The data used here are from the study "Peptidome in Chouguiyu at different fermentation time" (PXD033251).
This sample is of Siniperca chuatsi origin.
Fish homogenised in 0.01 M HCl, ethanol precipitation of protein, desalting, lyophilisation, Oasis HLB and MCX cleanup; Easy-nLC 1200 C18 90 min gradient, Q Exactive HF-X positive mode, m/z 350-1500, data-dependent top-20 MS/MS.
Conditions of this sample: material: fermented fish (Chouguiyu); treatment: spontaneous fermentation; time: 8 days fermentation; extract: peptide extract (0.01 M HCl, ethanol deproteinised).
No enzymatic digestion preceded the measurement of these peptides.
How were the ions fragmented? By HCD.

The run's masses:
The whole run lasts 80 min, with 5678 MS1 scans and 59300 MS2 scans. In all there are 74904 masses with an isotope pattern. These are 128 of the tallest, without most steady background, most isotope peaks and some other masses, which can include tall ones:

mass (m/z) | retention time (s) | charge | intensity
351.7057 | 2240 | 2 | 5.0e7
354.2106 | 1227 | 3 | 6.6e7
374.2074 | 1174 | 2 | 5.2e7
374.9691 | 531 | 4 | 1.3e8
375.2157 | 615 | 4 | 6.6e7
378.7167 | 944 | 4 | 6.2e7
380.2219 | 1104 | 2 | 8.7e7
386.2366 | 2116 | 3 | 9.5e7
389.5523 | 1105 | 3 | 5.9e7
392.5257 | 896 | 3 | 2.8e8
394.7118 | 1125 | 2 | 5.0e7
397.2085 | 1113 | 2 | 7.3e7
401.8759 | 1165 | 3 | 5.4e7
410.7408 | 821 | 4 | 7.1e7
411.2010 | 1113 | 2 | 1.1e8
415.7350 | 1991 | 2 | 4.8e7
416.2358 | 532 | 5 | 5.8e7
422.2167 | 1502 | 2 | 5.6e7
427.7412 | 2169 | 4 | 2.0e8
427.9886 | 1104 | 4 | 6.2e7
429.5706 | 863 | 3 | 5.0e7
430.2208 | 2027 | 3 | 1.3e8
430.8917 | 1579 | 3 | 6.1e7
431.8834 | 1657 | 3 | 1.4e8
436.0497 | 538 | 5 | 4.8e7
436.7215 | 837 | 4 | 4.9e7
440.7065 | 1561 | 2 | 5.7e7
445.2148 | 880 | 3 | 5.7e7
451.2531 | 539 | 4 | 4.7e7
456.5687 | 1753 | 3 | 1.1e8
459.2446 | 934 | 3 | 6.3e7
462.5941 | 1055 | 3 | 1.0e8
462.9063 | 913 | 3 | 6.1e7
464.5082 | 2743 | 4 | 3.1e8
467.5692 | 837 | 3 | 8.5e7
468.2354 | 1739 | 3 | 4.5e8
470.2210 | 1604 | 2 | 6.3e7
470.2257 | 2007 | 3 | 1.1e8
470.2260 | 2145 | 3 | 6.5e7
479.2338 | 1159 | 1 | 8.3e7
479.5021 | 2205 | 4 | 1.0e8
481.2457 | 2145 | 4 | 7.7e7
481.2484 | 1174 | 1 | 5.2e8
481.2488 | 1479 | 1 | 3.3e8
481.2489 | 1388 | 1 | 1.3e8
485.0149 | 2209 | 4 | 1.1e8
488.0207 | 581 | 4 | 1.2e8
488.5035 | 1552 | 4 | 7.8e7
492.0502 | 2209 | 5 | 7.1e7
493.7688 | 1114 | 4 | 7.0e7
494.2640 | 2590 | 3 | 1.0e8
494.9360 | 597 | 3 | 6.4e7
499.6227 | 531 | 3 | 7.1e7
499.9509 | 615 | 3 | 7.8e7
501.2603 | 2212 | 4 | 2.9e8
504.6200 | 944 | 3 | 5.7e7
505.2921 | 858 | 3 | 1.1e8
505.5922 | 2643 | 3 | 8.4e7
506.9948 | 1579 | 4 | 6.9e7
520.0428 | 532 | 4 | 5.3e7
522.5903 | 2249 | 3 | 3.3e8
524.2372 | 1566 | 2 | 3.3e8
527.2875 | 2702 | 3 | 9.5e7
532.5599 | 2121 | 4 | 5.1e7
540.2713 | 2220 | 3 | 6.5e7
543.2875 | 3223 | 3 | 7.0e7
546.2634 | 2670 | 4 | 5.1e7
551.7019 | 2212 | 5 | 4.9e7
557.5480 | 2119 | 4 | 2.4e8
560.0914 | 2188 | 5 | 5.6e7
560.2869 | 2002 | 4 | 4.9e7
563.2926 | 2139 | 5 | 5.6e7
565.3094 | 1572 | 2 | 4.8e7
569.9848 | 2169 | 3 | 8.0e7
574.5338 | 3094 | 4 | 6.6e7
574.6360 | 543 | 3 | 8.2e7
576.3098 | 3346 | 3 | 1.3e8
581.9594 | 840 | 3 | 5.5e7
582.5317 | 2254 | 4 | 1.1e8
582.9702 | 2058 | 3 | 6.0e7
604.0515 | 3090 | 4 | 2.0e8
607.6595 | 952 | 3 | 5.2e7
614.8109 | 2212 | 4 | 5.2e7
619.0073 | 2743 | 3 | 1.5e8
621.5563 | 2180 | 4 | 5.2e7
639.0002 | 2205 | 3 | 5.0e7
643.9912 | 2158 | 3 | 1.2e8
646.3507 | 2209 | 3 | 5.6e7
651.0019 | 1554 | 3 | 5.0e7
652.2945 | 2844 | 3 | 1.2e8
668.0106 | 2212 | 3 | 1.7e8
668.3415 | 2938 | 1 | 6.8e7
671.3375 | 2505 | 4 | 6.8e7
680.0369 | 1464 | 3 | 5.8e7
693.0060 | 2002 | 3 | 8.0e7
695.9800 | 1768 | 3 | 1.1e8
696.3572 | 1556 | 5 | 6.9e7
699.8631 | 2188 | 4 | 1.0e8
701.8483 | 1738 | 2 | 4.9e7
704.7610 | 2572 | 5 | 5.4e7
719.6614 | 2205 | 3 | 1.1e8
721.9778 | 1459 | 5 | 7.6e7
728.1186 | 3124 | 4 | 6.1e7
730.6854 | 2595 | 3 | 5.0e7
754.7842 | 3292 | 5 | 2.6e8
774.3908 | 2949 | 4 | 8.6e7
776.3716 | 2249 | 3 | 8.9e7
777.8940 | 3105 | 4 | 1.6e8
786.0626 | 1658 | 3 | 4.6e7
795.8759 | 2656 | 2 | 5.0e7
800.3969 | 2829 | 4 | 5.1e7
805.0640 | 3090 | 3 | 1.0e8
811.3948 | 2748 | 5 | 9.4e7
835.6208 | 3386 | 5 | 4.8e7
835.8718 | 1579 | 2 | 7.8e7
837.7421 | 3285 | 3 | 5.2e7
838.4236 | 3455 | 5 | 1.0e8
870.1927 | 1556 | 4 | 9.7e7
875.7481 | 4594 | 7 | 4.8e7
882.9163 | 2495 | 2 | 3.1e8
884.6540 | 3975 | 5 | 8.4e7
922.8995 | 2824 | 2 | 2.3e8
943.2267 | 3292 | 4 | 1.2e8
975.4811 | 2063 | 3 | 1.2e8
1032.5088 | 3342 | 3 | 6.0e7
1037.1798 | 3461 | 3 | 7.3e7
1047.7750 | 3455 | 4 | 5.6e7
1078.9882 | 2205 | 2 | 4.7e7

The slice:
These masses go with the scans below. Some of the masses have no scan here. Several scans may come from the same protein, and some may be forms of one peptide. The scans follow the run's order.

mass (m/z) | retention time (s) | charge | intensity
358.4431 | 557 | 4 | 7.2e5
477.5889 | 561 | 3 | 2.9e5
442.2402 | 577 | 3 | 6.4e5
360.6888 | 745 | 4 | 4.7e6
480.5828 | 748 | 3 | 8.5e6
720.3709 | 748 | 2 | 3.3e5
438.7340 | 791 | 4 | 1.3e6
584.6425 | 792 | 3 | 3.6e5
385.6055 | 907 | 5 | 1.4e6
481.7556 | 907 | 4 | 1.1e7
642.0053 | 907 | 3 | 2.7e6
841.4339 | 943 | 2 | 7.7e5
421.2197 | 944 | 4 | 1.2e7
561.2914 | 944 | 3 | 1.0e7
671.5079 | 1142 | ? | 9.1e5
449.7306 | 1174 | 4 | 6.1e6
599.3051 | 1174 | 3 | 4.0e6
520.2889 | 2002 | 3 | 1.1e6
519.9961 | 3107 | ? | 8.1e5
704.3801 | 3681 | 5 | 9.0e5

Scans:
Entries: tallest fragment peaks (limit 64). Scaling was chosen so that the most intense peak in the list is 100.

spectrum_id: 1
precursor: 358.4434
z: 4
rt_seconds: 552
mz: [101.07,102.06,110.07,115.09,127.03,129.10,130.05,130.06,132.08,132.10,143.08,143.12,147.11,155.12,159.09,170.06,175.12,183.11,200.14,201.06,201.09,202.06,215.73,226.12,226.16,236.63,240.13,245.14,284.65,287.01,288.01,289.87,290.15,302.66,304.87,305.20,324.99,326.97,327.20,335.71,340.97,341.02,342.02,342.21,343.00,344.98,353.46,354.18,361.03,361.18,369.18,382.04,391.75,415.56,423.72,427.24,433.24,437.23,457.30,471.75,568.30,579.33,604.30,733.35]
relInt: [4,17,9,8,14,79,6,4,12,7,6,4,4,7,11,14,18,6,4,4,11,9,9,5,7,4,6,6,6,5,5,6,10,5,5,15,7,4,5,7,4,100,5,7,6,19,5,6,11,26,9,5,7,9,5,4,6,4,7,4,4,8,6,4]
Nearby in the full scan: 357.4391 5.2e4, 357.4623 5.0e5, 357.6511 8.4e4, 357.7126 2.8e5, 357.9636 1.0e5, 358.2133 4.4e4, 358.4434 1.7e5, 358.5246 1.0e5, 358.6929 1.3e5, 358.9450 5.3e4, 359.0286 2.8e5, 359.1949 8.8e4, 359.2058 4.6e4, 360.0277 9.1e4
Candidates, best first:
* WRKNIEDKADR (0.99)
Source protein: Troponin I (B9VJM2, Siniperca chuatsi)
Labelled peaks: immonium E at 102.06; immonium W at 159.09; y1 at 175.12; y4-NH3++ at 236.63; y4++ at 245.14; b4-NH3++ at 284.65; y2 at 290.15; y5++ at 302.66; precursor-NH3++++ at 354.18; y3 at 361.18; y10+++ at 415.56; y7++ at 423.72; b7++ at 471.75; b4-NH3 at 568.30; y5 at 604.30; y6 at 733.35

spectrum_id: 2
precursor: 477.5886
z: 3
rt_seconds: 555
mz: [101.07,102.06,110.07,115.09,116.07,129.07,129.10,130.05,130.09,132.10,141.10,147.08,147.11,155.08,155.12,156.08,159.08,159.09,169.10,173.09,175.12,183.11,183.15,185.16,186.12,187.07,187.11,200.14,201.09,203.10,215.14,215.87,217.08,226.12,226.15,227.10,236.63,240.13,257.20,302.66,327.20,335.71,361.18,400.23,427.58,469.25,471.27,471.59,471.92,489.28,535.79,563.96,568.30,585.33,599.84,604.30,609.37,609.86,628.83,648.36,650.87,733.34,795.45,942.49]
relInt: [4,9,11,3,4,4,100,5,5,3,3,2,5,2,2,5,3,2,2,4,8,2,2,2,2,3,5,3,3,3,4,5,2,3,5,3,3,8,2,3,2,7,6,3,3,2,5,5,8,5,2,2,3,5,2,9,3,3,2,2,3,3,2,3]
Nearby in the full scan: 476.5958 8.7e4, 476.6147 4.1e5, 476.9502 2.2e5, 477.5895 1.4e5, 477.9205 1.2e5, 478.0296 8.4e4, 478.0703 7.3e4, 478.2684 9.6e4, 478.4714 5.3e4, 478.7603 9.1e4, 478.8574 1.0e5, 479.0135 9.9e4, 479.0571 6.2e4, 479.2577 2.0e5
Same neutral mass as scan 1, in a different charge state and at about the same time. The peaks in common include that scan's y1, y3, y5, y5++ and y6.
Candidates, best first:
* WRKNIEDKADR (0.99)
Source protein: Troponin I (B9VJM2, Siniperca chuatsi)
Labelled peaks: immonium E at 102.06; immonium W at 159.09; y1 at 175.12; y4-NH3++ at 236.63; y5++ at 302.66; y3 at 361.18; y4-H2O at 471.27; precursor-H2O+++ at 471.59; precursor-NH3+++ at 471.92; y4 at 489.28; b8++ at 535.79; b4-NH3 at 568.30; b4 at 585.33; y5 at 604.30; b10++ at 628.83; y6 at 733.34; b7 at 942.49

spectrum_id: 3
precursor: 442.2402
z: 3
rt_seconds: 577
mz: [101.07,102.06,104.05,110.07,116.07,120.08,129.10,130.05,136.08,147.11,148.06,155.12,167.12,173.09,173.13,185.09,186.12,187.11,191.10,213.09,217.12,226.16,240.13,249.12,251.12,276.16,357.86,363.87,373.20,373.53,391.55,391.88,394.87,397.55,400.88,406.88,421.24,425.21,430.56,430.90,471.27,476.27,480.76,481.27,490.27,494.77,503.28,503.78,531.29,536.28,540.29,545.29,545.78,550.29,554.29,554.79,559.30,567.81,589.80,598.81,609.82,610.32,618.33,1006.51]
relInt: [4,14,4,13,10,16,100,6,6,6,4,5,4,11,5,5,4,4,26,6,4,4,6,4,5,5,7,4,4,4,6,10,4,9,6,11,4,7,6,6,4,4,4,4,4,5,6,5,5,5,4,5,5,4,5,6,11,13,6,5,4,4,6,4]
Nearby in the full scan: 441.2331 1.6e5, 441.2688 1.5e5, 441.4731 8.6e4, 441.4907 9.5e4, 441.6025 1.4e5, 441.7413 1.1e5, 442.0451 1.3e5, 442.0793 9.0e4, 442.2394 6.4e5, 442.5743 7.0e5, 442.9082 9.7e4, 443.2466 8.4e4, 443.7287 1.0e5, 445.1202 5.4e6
Candidates, best first:
* KADRKKMFETA (0.95)
Source protein: Troponin I (B9VJM2, Siniperca chuatsi)
Labelled peaks: immonium E at 102.06; immonium M at 104.05; immonium F at 120.08; y2-H2O at 173.09; y2 at 191.10; b7-NH3++ at 421.24; b4 at 471.27; b8-NH3++ at 494.77; b8++ at 503.28; y9-H2O++ at 554.29; y9-H2O++ isotope at 554.79; b9-NH3++ at 559.30; b9++ at 567.81; y10-H2O++ at 589.80; y10++ at 598.81; b10-NH3++ at 609.82; b10-NH3++ isotope at 610.32; b10++ at 618.33

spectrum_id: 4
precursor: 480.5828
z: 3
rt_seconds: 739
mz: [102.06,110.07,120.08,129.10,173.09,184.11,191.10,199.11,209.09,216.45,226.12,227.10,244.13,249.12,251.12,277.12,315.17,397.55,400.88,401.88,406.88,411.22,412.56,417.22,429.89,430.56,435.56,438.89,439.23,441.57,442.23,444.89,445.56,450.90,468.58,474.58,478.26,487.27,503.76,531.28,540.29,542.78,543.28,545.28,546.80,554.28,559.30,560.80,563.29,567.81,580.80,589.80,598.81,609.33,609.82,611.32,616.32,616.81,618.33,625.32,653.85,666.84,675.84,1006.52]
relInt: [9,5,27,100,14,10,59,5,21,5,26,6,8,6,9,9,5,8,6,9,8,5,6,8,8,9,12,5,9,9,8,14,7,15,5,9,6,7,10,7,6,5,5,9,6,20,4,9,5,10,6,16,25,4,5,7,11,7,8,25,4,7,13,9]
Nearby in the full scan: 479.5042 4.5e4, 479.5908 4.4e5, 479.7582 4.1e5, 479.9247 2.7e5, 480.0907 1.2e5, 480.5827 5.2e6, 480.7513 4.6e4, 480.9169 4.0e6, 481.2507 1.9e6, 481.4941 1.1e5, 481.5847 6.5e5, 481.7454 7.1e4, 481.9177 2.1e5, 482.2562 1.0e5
Against scan 3, the neutral mass is about 115.03 Da heavier. Recurring here: that scan's y2 and y10++. Moved by the same mass, divided by the ion's charge: scan 3's b8++ to 560.80 (b9++ here), b9++ to 625.32 (b10++ here), b10++ to 675.84 (b11++ here).
Candidates, best first:
* DKADRKKMFETA (0.99)
Source protein: Troponin I (B9VJM2, Siniperca chuatsi)
Labelled peaks: immonium E at 102.06; immonium F at 120.08; y2-H2O at 173.09; y2 at 191.10; b2-H2O at 226.12; b2-NH3 at 227.10; b2 at 244.13; int FE-CO at 249.12; int FE at 277.12; b3 at 315.17; precursor-H2O+++ at 474.58; b8-H2O++ at 478.26; b8++ at 487.27; y9-H2O++ at 554.28; b9++ at 560.80; y9++ at 563.29; y10-H2O++ at 589.80; y10++ at 598.81; b10-H2O++ at 616.32; b10-NH3++ at 616.81; b10++ at 625.32; y11-H2O++ at 653.85; b11-H2O++ at 666.84; b11++ at 675.84

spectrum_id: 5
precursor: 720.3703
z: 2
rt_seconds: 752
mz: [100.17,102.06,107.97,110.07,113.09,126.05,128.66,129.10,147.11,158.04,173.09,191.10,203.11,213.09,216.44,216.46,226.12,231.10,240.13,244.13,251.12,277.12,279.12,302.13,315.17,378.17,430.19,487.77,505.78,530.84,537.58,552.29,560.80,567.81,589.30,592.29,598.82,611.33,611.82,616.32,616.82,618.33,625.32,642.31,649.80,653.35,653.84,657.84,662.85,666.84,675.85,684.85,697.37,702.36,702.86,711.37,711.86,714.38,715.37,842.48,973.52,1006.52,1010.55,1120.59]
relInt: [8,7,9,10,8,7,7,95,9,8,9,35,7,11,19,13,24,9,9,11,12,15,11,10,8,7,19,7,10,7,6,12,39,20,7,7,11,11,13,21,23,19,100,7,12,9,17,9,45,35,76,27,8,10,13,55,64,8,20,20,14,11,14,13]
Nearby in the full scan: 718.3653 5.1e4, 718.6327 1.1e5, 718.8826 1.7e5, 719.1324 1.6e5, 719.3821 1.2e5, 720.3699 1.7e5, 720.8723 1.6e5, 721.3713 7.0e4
Same neutral mass as scan 4, at another charge and at about the same time. The peaks in common include that scan's b2, b3, b9++, b10++, b11++, y2 and y10++.
Candidates, best first:
* DKADRKKMFETA (0.99)
Source protein: Troponin I (B9VJM2, Siniperca chuatsi)
Labelled peaks: immonium E at 102.06; y2-H2O at 173.09; y2 at 191.10; b2-H2O at 226.12; b2 at 244.13; int MF-CO at 251.12; int FE at 277.12; int MF at 279.12; y3-H2O at 302.13; b3 at 315.17; int FET at 378.17; b4 at 430.19; y8++ at 505.78; b9-NH3++ at 552.29; b9++ at 560.80; y10++ at 598.82; b10-H2O++ at 616.32; b10-H2O++ isotope at 616.82; b10++ at 625.32; y11-H2O++ at 653.84; y11++ at 662.85; b11-H2O++ at 666.84; b11++ at 675.85; b6-NH3 at 697.37; precursor-H2O++ at 711.37; precursor-NH3++ at 711.86; b6 at 714.38; b7 at 842.48; b8 at 973.52; y8 at 1010.55; b9 at 1120.59

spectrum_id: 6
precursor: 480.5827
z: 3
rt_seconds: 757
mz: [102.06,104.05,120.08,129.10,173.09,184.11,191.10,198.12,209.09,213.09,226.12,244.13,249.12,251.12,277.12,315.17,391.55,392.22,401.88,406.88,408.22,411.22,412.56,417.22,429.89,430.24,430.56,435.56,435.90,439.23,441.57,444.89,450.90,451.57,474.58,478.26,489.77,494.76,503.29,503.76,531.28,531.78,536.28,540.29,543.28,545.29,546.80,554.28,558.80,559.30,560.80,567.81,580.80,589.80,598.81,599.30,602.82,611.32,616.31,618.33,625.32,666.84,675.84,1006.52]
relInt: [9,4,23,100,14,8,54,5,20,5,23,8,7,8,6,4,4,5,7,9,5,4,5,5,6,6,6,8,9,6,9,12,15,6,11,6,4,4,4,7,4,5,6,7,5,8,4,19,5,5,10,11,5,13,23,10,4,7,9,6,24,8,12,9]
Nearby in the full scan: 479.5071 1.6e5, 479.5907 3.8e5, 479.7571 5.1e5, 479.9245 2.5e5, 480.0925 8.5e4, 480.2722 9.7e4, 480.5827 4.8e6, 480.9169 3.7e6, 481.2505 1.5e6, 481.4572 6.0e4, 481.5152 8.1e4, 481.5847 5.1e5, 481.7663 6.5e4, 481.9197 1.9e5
Same neutral mass as scan 5, at another charge and at about the same time. The peaks in common include scan 5's b2, b3, b9++, b10++, b11++, y2 and y10++.
Candidates, best first:
* DKADRKKMFETA (0.90)
Source protein: Troponin I (B9VJM2, Siniperca chuatsi)
Labelled peaks: immonium E at 102.06; immonium M at 104.05; immonium F at 120.08; y2-H2O at 173.09; y2 at 191.10; b2-H2O at 226.12; b2 at 244.13; b3 at 315.17; precursor-H2O+++ at 474.58; b8-H2O++ at 478.26; y9-H2O++ at 554.28; b9++ at 560.80; y10-H2O++ at 589.80; y10++ at 598.81; b10-H2O++ at 616.31; b10++ at 625.32; b11-H2O++ at 666.84; b11++ at 675.84

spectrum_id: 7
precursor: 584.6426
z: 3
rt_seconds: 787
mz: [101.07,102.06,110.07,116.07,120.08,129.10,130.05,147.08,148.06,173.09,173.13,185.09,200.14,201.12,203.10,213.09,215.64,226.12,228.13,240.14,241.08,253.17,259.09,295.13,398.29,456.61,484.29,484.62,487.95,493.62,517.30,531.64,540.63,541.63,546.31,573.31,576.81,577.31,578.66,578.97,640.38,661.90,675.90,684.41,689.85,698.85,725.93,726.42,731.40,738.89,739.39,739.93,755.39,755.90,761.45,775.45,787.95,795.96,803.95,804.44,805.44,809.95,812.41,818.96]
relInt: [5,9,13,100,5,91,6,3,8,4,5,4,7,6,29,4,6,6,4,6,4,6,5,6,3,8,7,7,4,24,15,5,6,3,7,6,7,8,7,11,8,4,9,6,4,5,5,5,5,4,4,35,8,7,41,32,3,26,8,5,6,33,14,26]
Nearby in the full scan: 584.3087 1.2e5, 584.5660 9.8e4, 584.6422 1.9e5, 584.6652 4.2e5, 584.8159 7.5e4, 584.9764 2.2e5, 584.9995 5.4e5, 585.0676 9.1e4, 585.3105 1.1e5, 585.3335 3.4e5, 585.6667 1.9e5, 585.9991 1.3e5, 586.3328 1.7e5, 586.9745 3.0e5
Candidates, best first:
* KNIEDKADRKKMFE (0.90)
Source protein: Troponin I (B9VJM2, Siniperca chuatsi)
Labelled peaks: immonium E at 102.06; immonium F at 120.08; y1-H2O at 130.05; y1 at 148.06; b2-NH3 at 226.12; y2 at 295.13; y9++ at 576.81; y9++ isotope at 577.31; precursor-NH3+++ at 578.97; y11-H2O++ at 689.85; y11++ at 698.85; y12++ at 755.39; y13++ at 812.41

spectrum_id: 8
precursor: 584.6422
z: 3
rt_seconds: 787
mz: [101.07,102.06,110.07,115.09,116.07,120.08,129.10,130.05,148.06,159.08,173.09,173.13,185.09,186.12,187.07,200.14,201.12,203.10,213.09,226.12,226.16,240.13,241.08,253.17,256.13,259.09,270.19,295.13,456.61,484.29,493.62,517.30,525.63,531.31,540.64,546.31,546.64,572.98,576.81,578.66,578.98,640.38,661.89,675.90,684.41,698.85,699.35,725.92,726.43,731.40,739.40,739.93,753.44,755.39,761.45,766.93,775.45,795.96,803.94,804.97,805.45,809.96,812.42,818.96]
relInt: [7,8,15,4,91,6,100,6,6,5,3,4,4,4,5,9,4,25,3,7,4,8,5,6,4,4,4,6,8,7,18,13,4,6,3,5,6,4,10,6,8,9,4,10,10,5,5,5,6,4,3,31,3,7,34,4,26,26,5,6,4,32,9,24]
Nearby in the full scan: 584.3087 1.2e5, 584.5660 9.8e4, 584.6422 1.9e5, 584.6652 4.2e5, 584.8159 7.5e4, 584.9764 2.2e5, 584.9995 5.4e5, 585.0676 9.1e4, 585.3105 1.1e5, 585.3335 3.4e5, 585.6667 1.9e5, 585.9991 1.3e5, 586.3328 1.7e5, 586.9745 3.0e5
The same precursor as scan 7 and at about the same time. Shared peaks include that scan's y1, y2, y9++, y11++, y12++ and y13++.
Candidates, best first:
* KNIEDKADRKKMFE (0.90)
Source protein: Troponin I (B9VJM2, Siniperca chuatsi)
Labelled peaks: immonium E at 102.06; immonium F at 120.08; y1-H2O at 130.05; y1 at 148.06; b2-NH3 at 226.12; y2 at 295.13; y9++ at 576.81; y11++ at 698.85; y11++ isotope at 699.35; y12++ at 755.39; y13++ at 812.42

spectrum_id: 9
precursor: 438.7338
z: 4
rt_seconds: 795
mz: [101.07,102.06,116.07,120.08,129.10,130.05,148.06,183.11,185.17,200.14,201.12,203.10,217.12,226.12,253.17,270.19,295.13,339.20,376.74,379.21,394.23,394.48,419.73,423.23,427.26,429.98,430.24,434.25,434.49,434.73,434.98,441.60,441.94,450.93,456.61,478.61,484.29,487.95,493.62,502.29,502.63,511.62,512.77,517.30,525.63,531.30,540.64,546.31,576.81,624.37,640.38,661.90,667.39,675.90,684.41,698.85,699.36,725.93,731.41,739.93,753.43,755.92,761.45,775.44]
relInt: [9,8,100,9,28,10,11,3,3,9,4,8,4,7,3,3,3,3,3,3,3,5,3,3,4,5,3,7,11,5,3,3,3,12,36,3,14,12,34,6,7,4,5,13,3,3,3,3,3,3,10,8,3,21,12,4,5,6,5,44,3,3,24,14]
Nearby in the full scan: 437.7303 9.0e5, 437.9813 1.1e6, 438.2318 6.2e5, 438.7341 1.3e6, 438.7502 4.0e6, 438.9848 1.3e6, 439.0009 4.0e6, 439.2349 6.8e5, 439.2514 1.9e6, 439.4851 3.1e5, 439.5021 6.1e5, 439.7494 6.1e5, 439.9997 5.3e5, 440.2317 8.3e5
Same neutral mass as scan 7, at another charge and at about the same time. Recurring here: scan 7's y1, y2, y9++ and y11++.
Candidates, best first:
* KNIEDKADRKKMFE (0.90)
Source protein: Troponin I (B9VJM2, Siniperca chuatsi)
Labelled peaks: immonium E at 102.06; immonium F at 120.08; y1-H2O at 130.05; y1 at 148.06; b2-NH3 at 226.12; y2 at 295.13; b3-NH3 at 339.20; y6++ at 419.73; y10+++ at 423.23; y8++ at 512.77; y9++ at 576.81; y11++ at 698.85; y11++ isotope at 699.36

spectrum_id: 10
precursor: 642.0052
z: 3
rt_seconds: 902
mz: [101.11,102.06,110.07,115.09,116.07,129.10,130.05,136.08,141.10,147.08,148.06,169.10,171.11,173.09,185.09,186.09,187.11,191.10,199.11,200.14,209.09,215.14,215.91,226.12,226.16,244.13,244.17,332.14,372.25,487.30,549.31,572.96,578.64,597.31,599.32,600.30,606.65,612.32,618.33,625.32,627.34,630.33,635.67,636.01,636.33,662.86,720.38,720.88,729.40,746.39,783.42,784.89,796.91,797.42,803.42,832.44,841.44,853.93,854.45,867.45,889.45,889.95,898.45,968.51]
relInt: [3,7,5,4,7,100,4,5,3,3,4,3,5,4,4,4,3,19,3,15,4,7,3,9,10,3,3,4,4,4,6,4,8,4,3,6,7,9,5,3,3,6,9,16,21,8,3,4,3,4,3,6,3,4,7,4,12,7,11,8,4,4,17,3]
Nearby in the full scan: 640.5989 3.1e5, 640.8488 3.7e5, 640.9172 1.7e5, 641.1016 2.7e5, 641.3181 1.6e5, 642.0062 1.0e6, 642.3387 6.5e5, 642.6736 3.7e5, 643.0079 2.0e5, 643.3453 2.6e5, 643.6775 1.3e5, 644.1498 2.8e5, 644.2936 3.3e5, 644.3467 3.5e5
Against scan 7, this peptide measures about 172.09 Da heavier. Shifted by that mass, divided by the ion's charge: that scan's y9++ to 662.86 (y11++ here), y11++ to 784.89 (y13++ here), y12++ to 841.44 (y14++ here), y13++ to 898.45 (y15++ here).
Candidates, best first:
* KNIEDKADRKKMFETA (0.99)
Source protein: Troponin I (B9VJM2, Siniperca chuatsi)
Labelled peaks: a1 at 101.11; immonium E at 102.06; y2-H2O at 173.09; y2 at 191.10; b2-NH3 at 226.12; b5 at 600.30; precursor-H2O+++ at 636.01; precursor-NH3+++ at 636.33; y11++ at 662.86; b12-NH3++ at 720.88; b12++ at 729.40; y13++ at 784.89; y14-H2O++ at 832.44; y14++ at 841.44; y7 at 854.45; b14++ at 867.45; y15-H2O++ at 889.45; y15-NH3++ at 889.95; y15++ at 898.45

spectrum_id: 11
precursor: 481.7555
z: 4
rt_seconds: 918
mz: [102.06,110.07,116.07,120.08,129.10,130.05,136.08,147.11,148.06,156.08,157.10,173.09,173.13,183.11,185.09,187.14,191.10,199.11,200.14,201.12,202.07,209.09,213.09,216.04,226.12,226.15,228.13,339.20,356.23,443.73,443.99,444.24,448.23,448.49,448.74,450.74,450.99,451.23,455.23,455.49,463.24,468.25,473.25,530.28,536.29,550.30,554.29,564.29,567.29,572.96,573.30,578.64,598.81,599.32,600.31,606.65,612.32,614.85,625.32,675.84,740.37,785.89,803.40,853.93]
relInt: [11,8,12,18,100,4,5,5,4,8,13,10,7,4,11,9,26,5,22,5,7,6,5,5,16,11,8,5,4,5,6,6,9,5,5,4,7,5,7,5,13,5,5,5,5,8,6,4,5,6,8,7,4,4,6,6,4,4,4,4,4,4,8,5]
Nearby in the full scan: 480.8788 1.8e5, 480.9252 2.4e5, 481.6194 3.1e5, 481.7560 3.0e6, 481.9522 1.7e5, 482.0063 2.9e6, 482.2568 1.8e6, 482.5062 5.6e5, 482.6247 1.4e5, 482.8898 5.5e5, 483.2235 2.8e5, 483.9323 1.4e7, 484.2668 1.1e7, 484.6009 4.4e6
Candidates, best first:
* KNIEDKADRKKMFETA (0.90)
Source protein: Troponin I (B9VJM2, Siniperca chuatsi)
Labelled peaks: immonium E at 102.06; immonium F at 120.08; y2-H2O at 173.09; y2 at 191.10; b2-NH3 at 226.12; b3-NH3 at 339.20; b3 at 356.23; b4-NH3 at 468.25; y9-H2O++ at 554.29; b14+++ at 578.64; y10++ at 598.81; y15+++ at 599.32; b5 at 600.31; b15+++ at 612.32

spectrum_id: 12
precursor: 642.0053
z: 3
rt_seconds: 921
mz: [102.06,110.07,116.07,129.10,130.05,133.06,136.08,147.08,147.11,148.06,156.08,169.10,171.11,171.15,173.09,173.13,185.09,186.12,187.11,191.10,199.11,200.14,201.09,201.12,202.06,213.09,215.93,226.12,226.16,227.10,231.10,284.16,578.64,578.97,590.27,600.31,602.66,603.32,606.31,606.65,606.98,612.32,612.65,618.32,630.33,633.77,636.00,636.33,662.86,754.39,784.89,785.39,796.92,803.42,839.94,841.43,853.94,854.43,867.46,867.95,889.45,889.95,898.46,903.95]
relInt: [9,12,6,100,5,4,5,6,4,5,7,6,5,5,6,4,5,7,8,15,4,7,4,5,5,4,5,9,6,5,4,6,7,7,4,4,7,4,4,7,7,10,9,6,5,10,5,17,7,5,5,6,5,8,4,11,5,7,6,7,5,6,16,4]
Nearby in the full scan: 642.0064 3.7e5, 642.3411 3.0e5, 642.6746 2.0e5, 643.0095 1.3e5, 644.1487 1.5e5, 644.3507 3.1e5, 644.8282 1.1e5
Same precursor as scan 10 and at about the same time. Shared peaks include that scan's b5, b14++, y2, y7, y11++, y13++, y14++ and y15++.
Candidates, best first:
* KNIEDKADRKKMFETA (0.90)
Source protein: Troponin I (B9VJM2, Siniperca chuatsi)
Labelled peaks: immonium E at 102.06; y2-H2O at 173.09; y2 at 191.10; b2-NH3 at 226.12; b5 at 600.31; precursor-H2O+++ at 636.00; precursor-NH3+++ at 636.33; y11++ at 662.86; y13++ at 784.89; y13++ isotope at 785.39; y14++ at 841.43; y7 at 854.43; b14++ at 867.46; y15-H2O++ at 889.45; y15-NH3++ at 889.95; y15++ at 898.46

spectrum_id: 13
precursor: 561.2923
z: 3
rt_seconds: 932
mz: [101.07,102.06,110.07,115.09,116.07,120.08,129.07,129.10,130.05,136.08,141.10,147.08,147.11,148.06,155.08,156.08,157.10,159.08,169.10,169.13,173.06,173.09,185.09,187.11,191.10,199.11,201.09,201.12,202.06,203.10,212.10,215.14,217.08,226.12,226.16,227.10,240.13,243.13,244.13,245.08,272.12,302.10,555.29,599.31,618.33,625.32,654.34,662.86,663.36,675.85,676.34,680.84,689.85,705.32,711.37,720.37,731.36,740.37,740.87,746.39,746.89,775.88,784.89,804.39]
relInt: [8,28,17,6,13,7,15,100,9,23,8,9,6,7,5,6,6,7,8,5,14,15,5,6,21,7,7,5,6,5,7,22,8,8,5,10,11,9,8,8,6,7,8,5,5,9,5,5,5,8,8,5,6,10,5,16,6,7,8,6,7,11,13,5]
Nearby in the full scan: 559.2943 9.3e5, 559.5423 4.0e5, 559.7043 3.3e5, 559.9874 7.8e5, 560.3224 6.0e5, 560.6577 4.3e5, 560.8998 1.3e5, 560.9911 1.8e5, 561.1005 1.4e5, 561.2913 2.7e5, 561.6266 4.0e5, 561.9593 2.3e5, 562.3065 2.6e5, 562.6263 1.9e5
Relative to scan 5, this peptide measures about 242.13 Da heavier. Shared peaks include scan 5's y2 and y11++. Moved by the same mass, divided by the ion's charge: that scan's b10++ to 746.39 (b12++ here).
Candidates, best first:
* IEDKADRKKMFETA (0.90)
Source protein: Troponin I (B9VJM2, Siniperca chuatsi)
Labelled peaks: immonium E at 102.06; immonium F at 120.08; y2-H2O at 173.09; y2 at 191.10; a2 at 215.14; b2 at 243.13; precursor-H2O+++ at 555.29; y11-NH3++ at 654.34; y11++ at 662.86; y11++ isotope at 663.36; y12-H2O++ at 711.37; y12++ at 720.37; b12++ at 746.39; b12++ isotope at 746.89; y13-H2O++ at 775.88; y13++ at 784.89

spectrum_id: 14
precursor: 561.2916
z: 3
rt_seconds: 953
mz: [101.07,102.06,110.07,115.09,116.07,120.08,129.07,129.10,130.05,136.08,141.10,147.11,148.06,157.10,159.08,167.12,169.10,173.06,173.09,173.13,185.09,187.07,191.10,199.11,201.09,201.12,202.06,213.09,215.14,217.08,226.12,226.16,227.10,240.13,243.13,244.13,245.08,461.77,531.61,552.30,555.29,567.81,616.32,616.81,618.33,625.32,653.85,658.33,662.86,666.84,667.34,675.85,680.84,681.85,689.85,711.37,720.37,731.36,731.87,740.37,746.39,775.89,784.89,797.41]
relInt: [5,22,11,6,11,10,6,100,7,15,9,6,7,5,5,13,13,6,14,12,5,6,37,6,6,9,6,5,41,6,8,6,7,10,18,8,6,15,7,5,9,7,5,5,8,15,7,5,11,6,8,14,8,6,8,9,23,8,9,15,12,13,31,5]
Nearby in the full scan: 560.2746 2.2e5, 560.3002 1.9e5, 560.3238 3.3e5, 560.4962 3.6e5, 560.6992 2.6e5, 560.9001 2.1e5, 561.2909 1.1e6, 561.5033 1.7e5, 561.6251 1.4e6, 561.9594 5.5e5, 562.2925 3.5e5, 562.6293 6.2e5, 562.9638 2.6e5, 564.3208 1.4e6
Same precursor as scan 13 and at about the same time. The peaks in common include scan 13's b2, b12++, y2, y11++, y12++ and y13++.
Candidates, best first:
* IEDKADRKKMFETA (0.90)
Source protein: Troponin I (B9VJM2, Siniperca chuatsi)
Labelled peaks: immonium E at 102.06; immonium F at 120.08; y2-H2O at 173.09; y2 at 191.10; a2 at 215.14; b2 at 243.13; precursor-H2O+++ at 555.29; y11-H2O++ at 653.85; y11++ at 662.86; y12-H2O++ at 711.37; y12++ at 720.37; b12++ at 746.39; y13-H2O++ at 775.89; y13++ at 784.89

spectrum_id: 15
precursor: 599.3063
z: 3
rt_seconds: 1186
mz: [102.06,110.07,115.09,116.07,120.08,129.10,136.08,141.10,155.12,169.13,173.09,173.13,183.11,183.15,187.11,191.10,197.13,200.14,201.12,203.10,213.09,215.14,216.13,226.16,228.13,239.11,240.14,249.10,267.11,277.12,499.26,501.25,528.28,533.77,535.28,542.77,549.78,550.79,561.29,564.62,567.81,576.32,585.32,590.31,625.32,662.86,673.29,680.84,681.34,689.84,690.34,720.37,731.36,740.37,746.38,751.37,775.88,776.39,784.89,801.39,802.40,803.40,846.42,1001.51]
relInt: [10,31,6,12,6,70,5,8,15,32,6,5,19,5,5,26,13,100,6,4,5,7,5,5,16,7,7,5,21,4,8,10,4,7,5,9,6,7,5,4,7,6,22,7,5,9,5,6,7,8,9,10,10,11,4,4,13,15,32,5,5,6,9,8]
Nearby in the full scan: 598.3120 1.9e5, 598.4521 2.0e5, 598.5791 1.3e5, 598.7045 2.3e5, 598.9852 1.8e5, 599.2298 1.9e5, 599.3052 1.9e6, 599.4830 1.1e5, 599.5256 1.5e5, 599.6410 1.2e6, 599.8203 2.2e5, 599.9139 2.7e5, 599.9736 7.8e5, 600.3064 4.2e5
Against scan 13, this peptide measures about 114.04 Da heavier. Recurring here: that scan's y2, y11++, y12++ and y13++. Moved by the same mass, divided by the ion's charge: that scan's b12++ to 803.40 (b13++ here).
Candidates, best first:
* NIEDKADRKKMFETA (0.90)
Source protein: Troponin I (B9VJM2, Siniperca chuatsi)
Labelled peaks: immonium E at 102.06; immonium F at 120.08; y2-H2O at 173.09; y2 at 191.10; a2 at 200.14; b2 at 228.13; y14+++ at 561.29; y11++ at 662.86; y12++ at 720.37; y13-H2O++ at 775.88; y13-H2O++ isotope at 776.39; y13++ at 784.89; b13++ at 803.40

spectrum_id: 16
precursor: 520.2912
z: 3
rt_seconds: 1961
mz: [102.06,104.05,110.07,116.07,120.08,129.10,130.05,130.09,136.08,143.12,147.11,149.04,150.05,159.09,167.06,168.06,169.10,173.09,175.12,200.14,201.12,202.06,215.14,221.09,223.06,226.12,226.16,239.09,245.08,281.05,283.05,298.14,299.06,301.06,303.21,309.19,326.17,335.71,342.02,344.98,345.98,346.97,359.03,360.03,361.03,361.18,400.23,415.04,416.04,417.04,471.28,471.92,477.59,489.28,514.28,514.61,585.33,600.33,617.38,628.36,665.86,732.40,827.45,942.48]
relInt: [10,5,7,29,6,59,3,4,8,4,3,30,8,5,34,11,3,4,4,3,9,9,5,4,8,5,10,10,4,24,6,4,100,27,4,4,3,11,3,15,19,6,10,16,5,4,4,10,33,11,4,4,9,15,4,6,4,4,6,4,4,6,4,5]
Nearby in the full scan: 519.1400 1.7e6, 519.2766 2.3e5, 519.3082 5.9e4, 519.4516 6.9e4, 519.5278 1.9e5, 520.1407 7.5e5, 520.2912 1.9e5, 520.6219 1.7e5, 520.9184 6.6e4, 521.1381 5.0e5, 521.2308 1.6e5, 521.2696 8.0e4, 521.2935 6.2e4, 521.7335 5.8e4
Compared with scan 1, the neutral mass is about 128.11 Da heavier. Moved by the same mass, divided by the ion's charge: scan 1's y3 to 489.28 (y4 here), y4++ to 309.19 (y5++ here), y5 to 732.40 (y6 here).
Candidates, best first:
* WRKNIEDKADRK (0.90)
Source protein: Troponin I (B9VJM2, Siniperca chuatsi)
Labelled peaks: immonium E at 102.06; y1-H2O at 129.10; y1-NH3 at 130.09; y1 at 147.11; immonium W at 159.09; y2 at 303.21; y5++ at 309.19; y3-H2O at 400.23; b3 at 471.28; y4 at 489.28; precursor-H2O+++ at 514.28; precursor-NH3+++ at 514.61; b4 at 585.33; y6 at 732.40; b6 at 827.45; b7 at 942.48

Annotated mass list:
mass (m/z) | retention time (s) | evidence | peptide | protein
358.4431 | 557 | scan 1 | WRKNIEDKADR | Troponin I (B9VJM2)
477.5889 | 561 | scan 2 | WRKNIEDKADR | Troponin I (B9VJM2)
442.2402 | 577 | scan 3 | KADRKKMFETA | Troponin I (B9VJM2)
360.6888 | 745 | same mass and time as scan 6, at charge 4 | DKADRKKMFETA | Troponin I (B9VJM2)
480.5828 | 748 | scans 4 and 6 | DKADRKKMFETA | Troponin I (B9VJM2)
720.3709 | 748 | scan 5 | DKADRKKMFETA | Troponin I (B9VJM2)
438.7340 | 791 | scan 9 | KNIEDKADRKKMFE | Troponin I (B9VJM2)
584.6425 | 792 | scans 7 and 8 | KNIEDKADRKKMFE | Troponin I (B9VJM2)
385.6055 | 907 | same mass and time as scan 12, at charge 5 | KNIEDKADRKKMFETA | Troponin I (B9VJM2)
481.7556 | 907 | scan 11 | KNIEDKADRKKMFETA | Troponin I (B9VJM2)
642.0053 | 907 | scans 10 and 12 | KNIEDKADRKKMFETA | Troponin I (B9VJM2)
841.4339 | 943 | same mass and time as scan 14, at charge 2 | IEDKADRKKMFETA | Troponin I (B9VJM2)
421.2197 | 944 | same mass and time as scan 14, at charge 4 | IEDKADRKKMFETA | Troponin I (B9VJM2)
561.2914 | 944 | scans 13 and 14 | IEDKADRKKMFETA | Troponin I (B9VJM2)
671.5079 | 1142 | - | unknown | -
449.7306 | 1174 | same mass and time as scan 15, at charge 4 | NIEDKADRKKMFETA | Troponin I (B9VJM2)
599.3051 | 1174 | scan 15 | NIEDKADRKKMFETA | Troponin I (B9VJM2)
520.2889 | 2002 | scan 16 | WRKNIEDKADRK | Troponin I (B9VJM2)
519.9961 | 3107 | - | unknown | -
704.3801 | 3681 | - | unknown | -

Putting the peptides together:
- Scans 1, 2, 3, 4, 5, 6, 7, 8, 9, 10, 11, 12, 13, 14, 15 and 16: 8 peptides of Troponin I (B9VJM2, Siniperca chuatsi). These scans cover residues 154-171 of its 171 residues.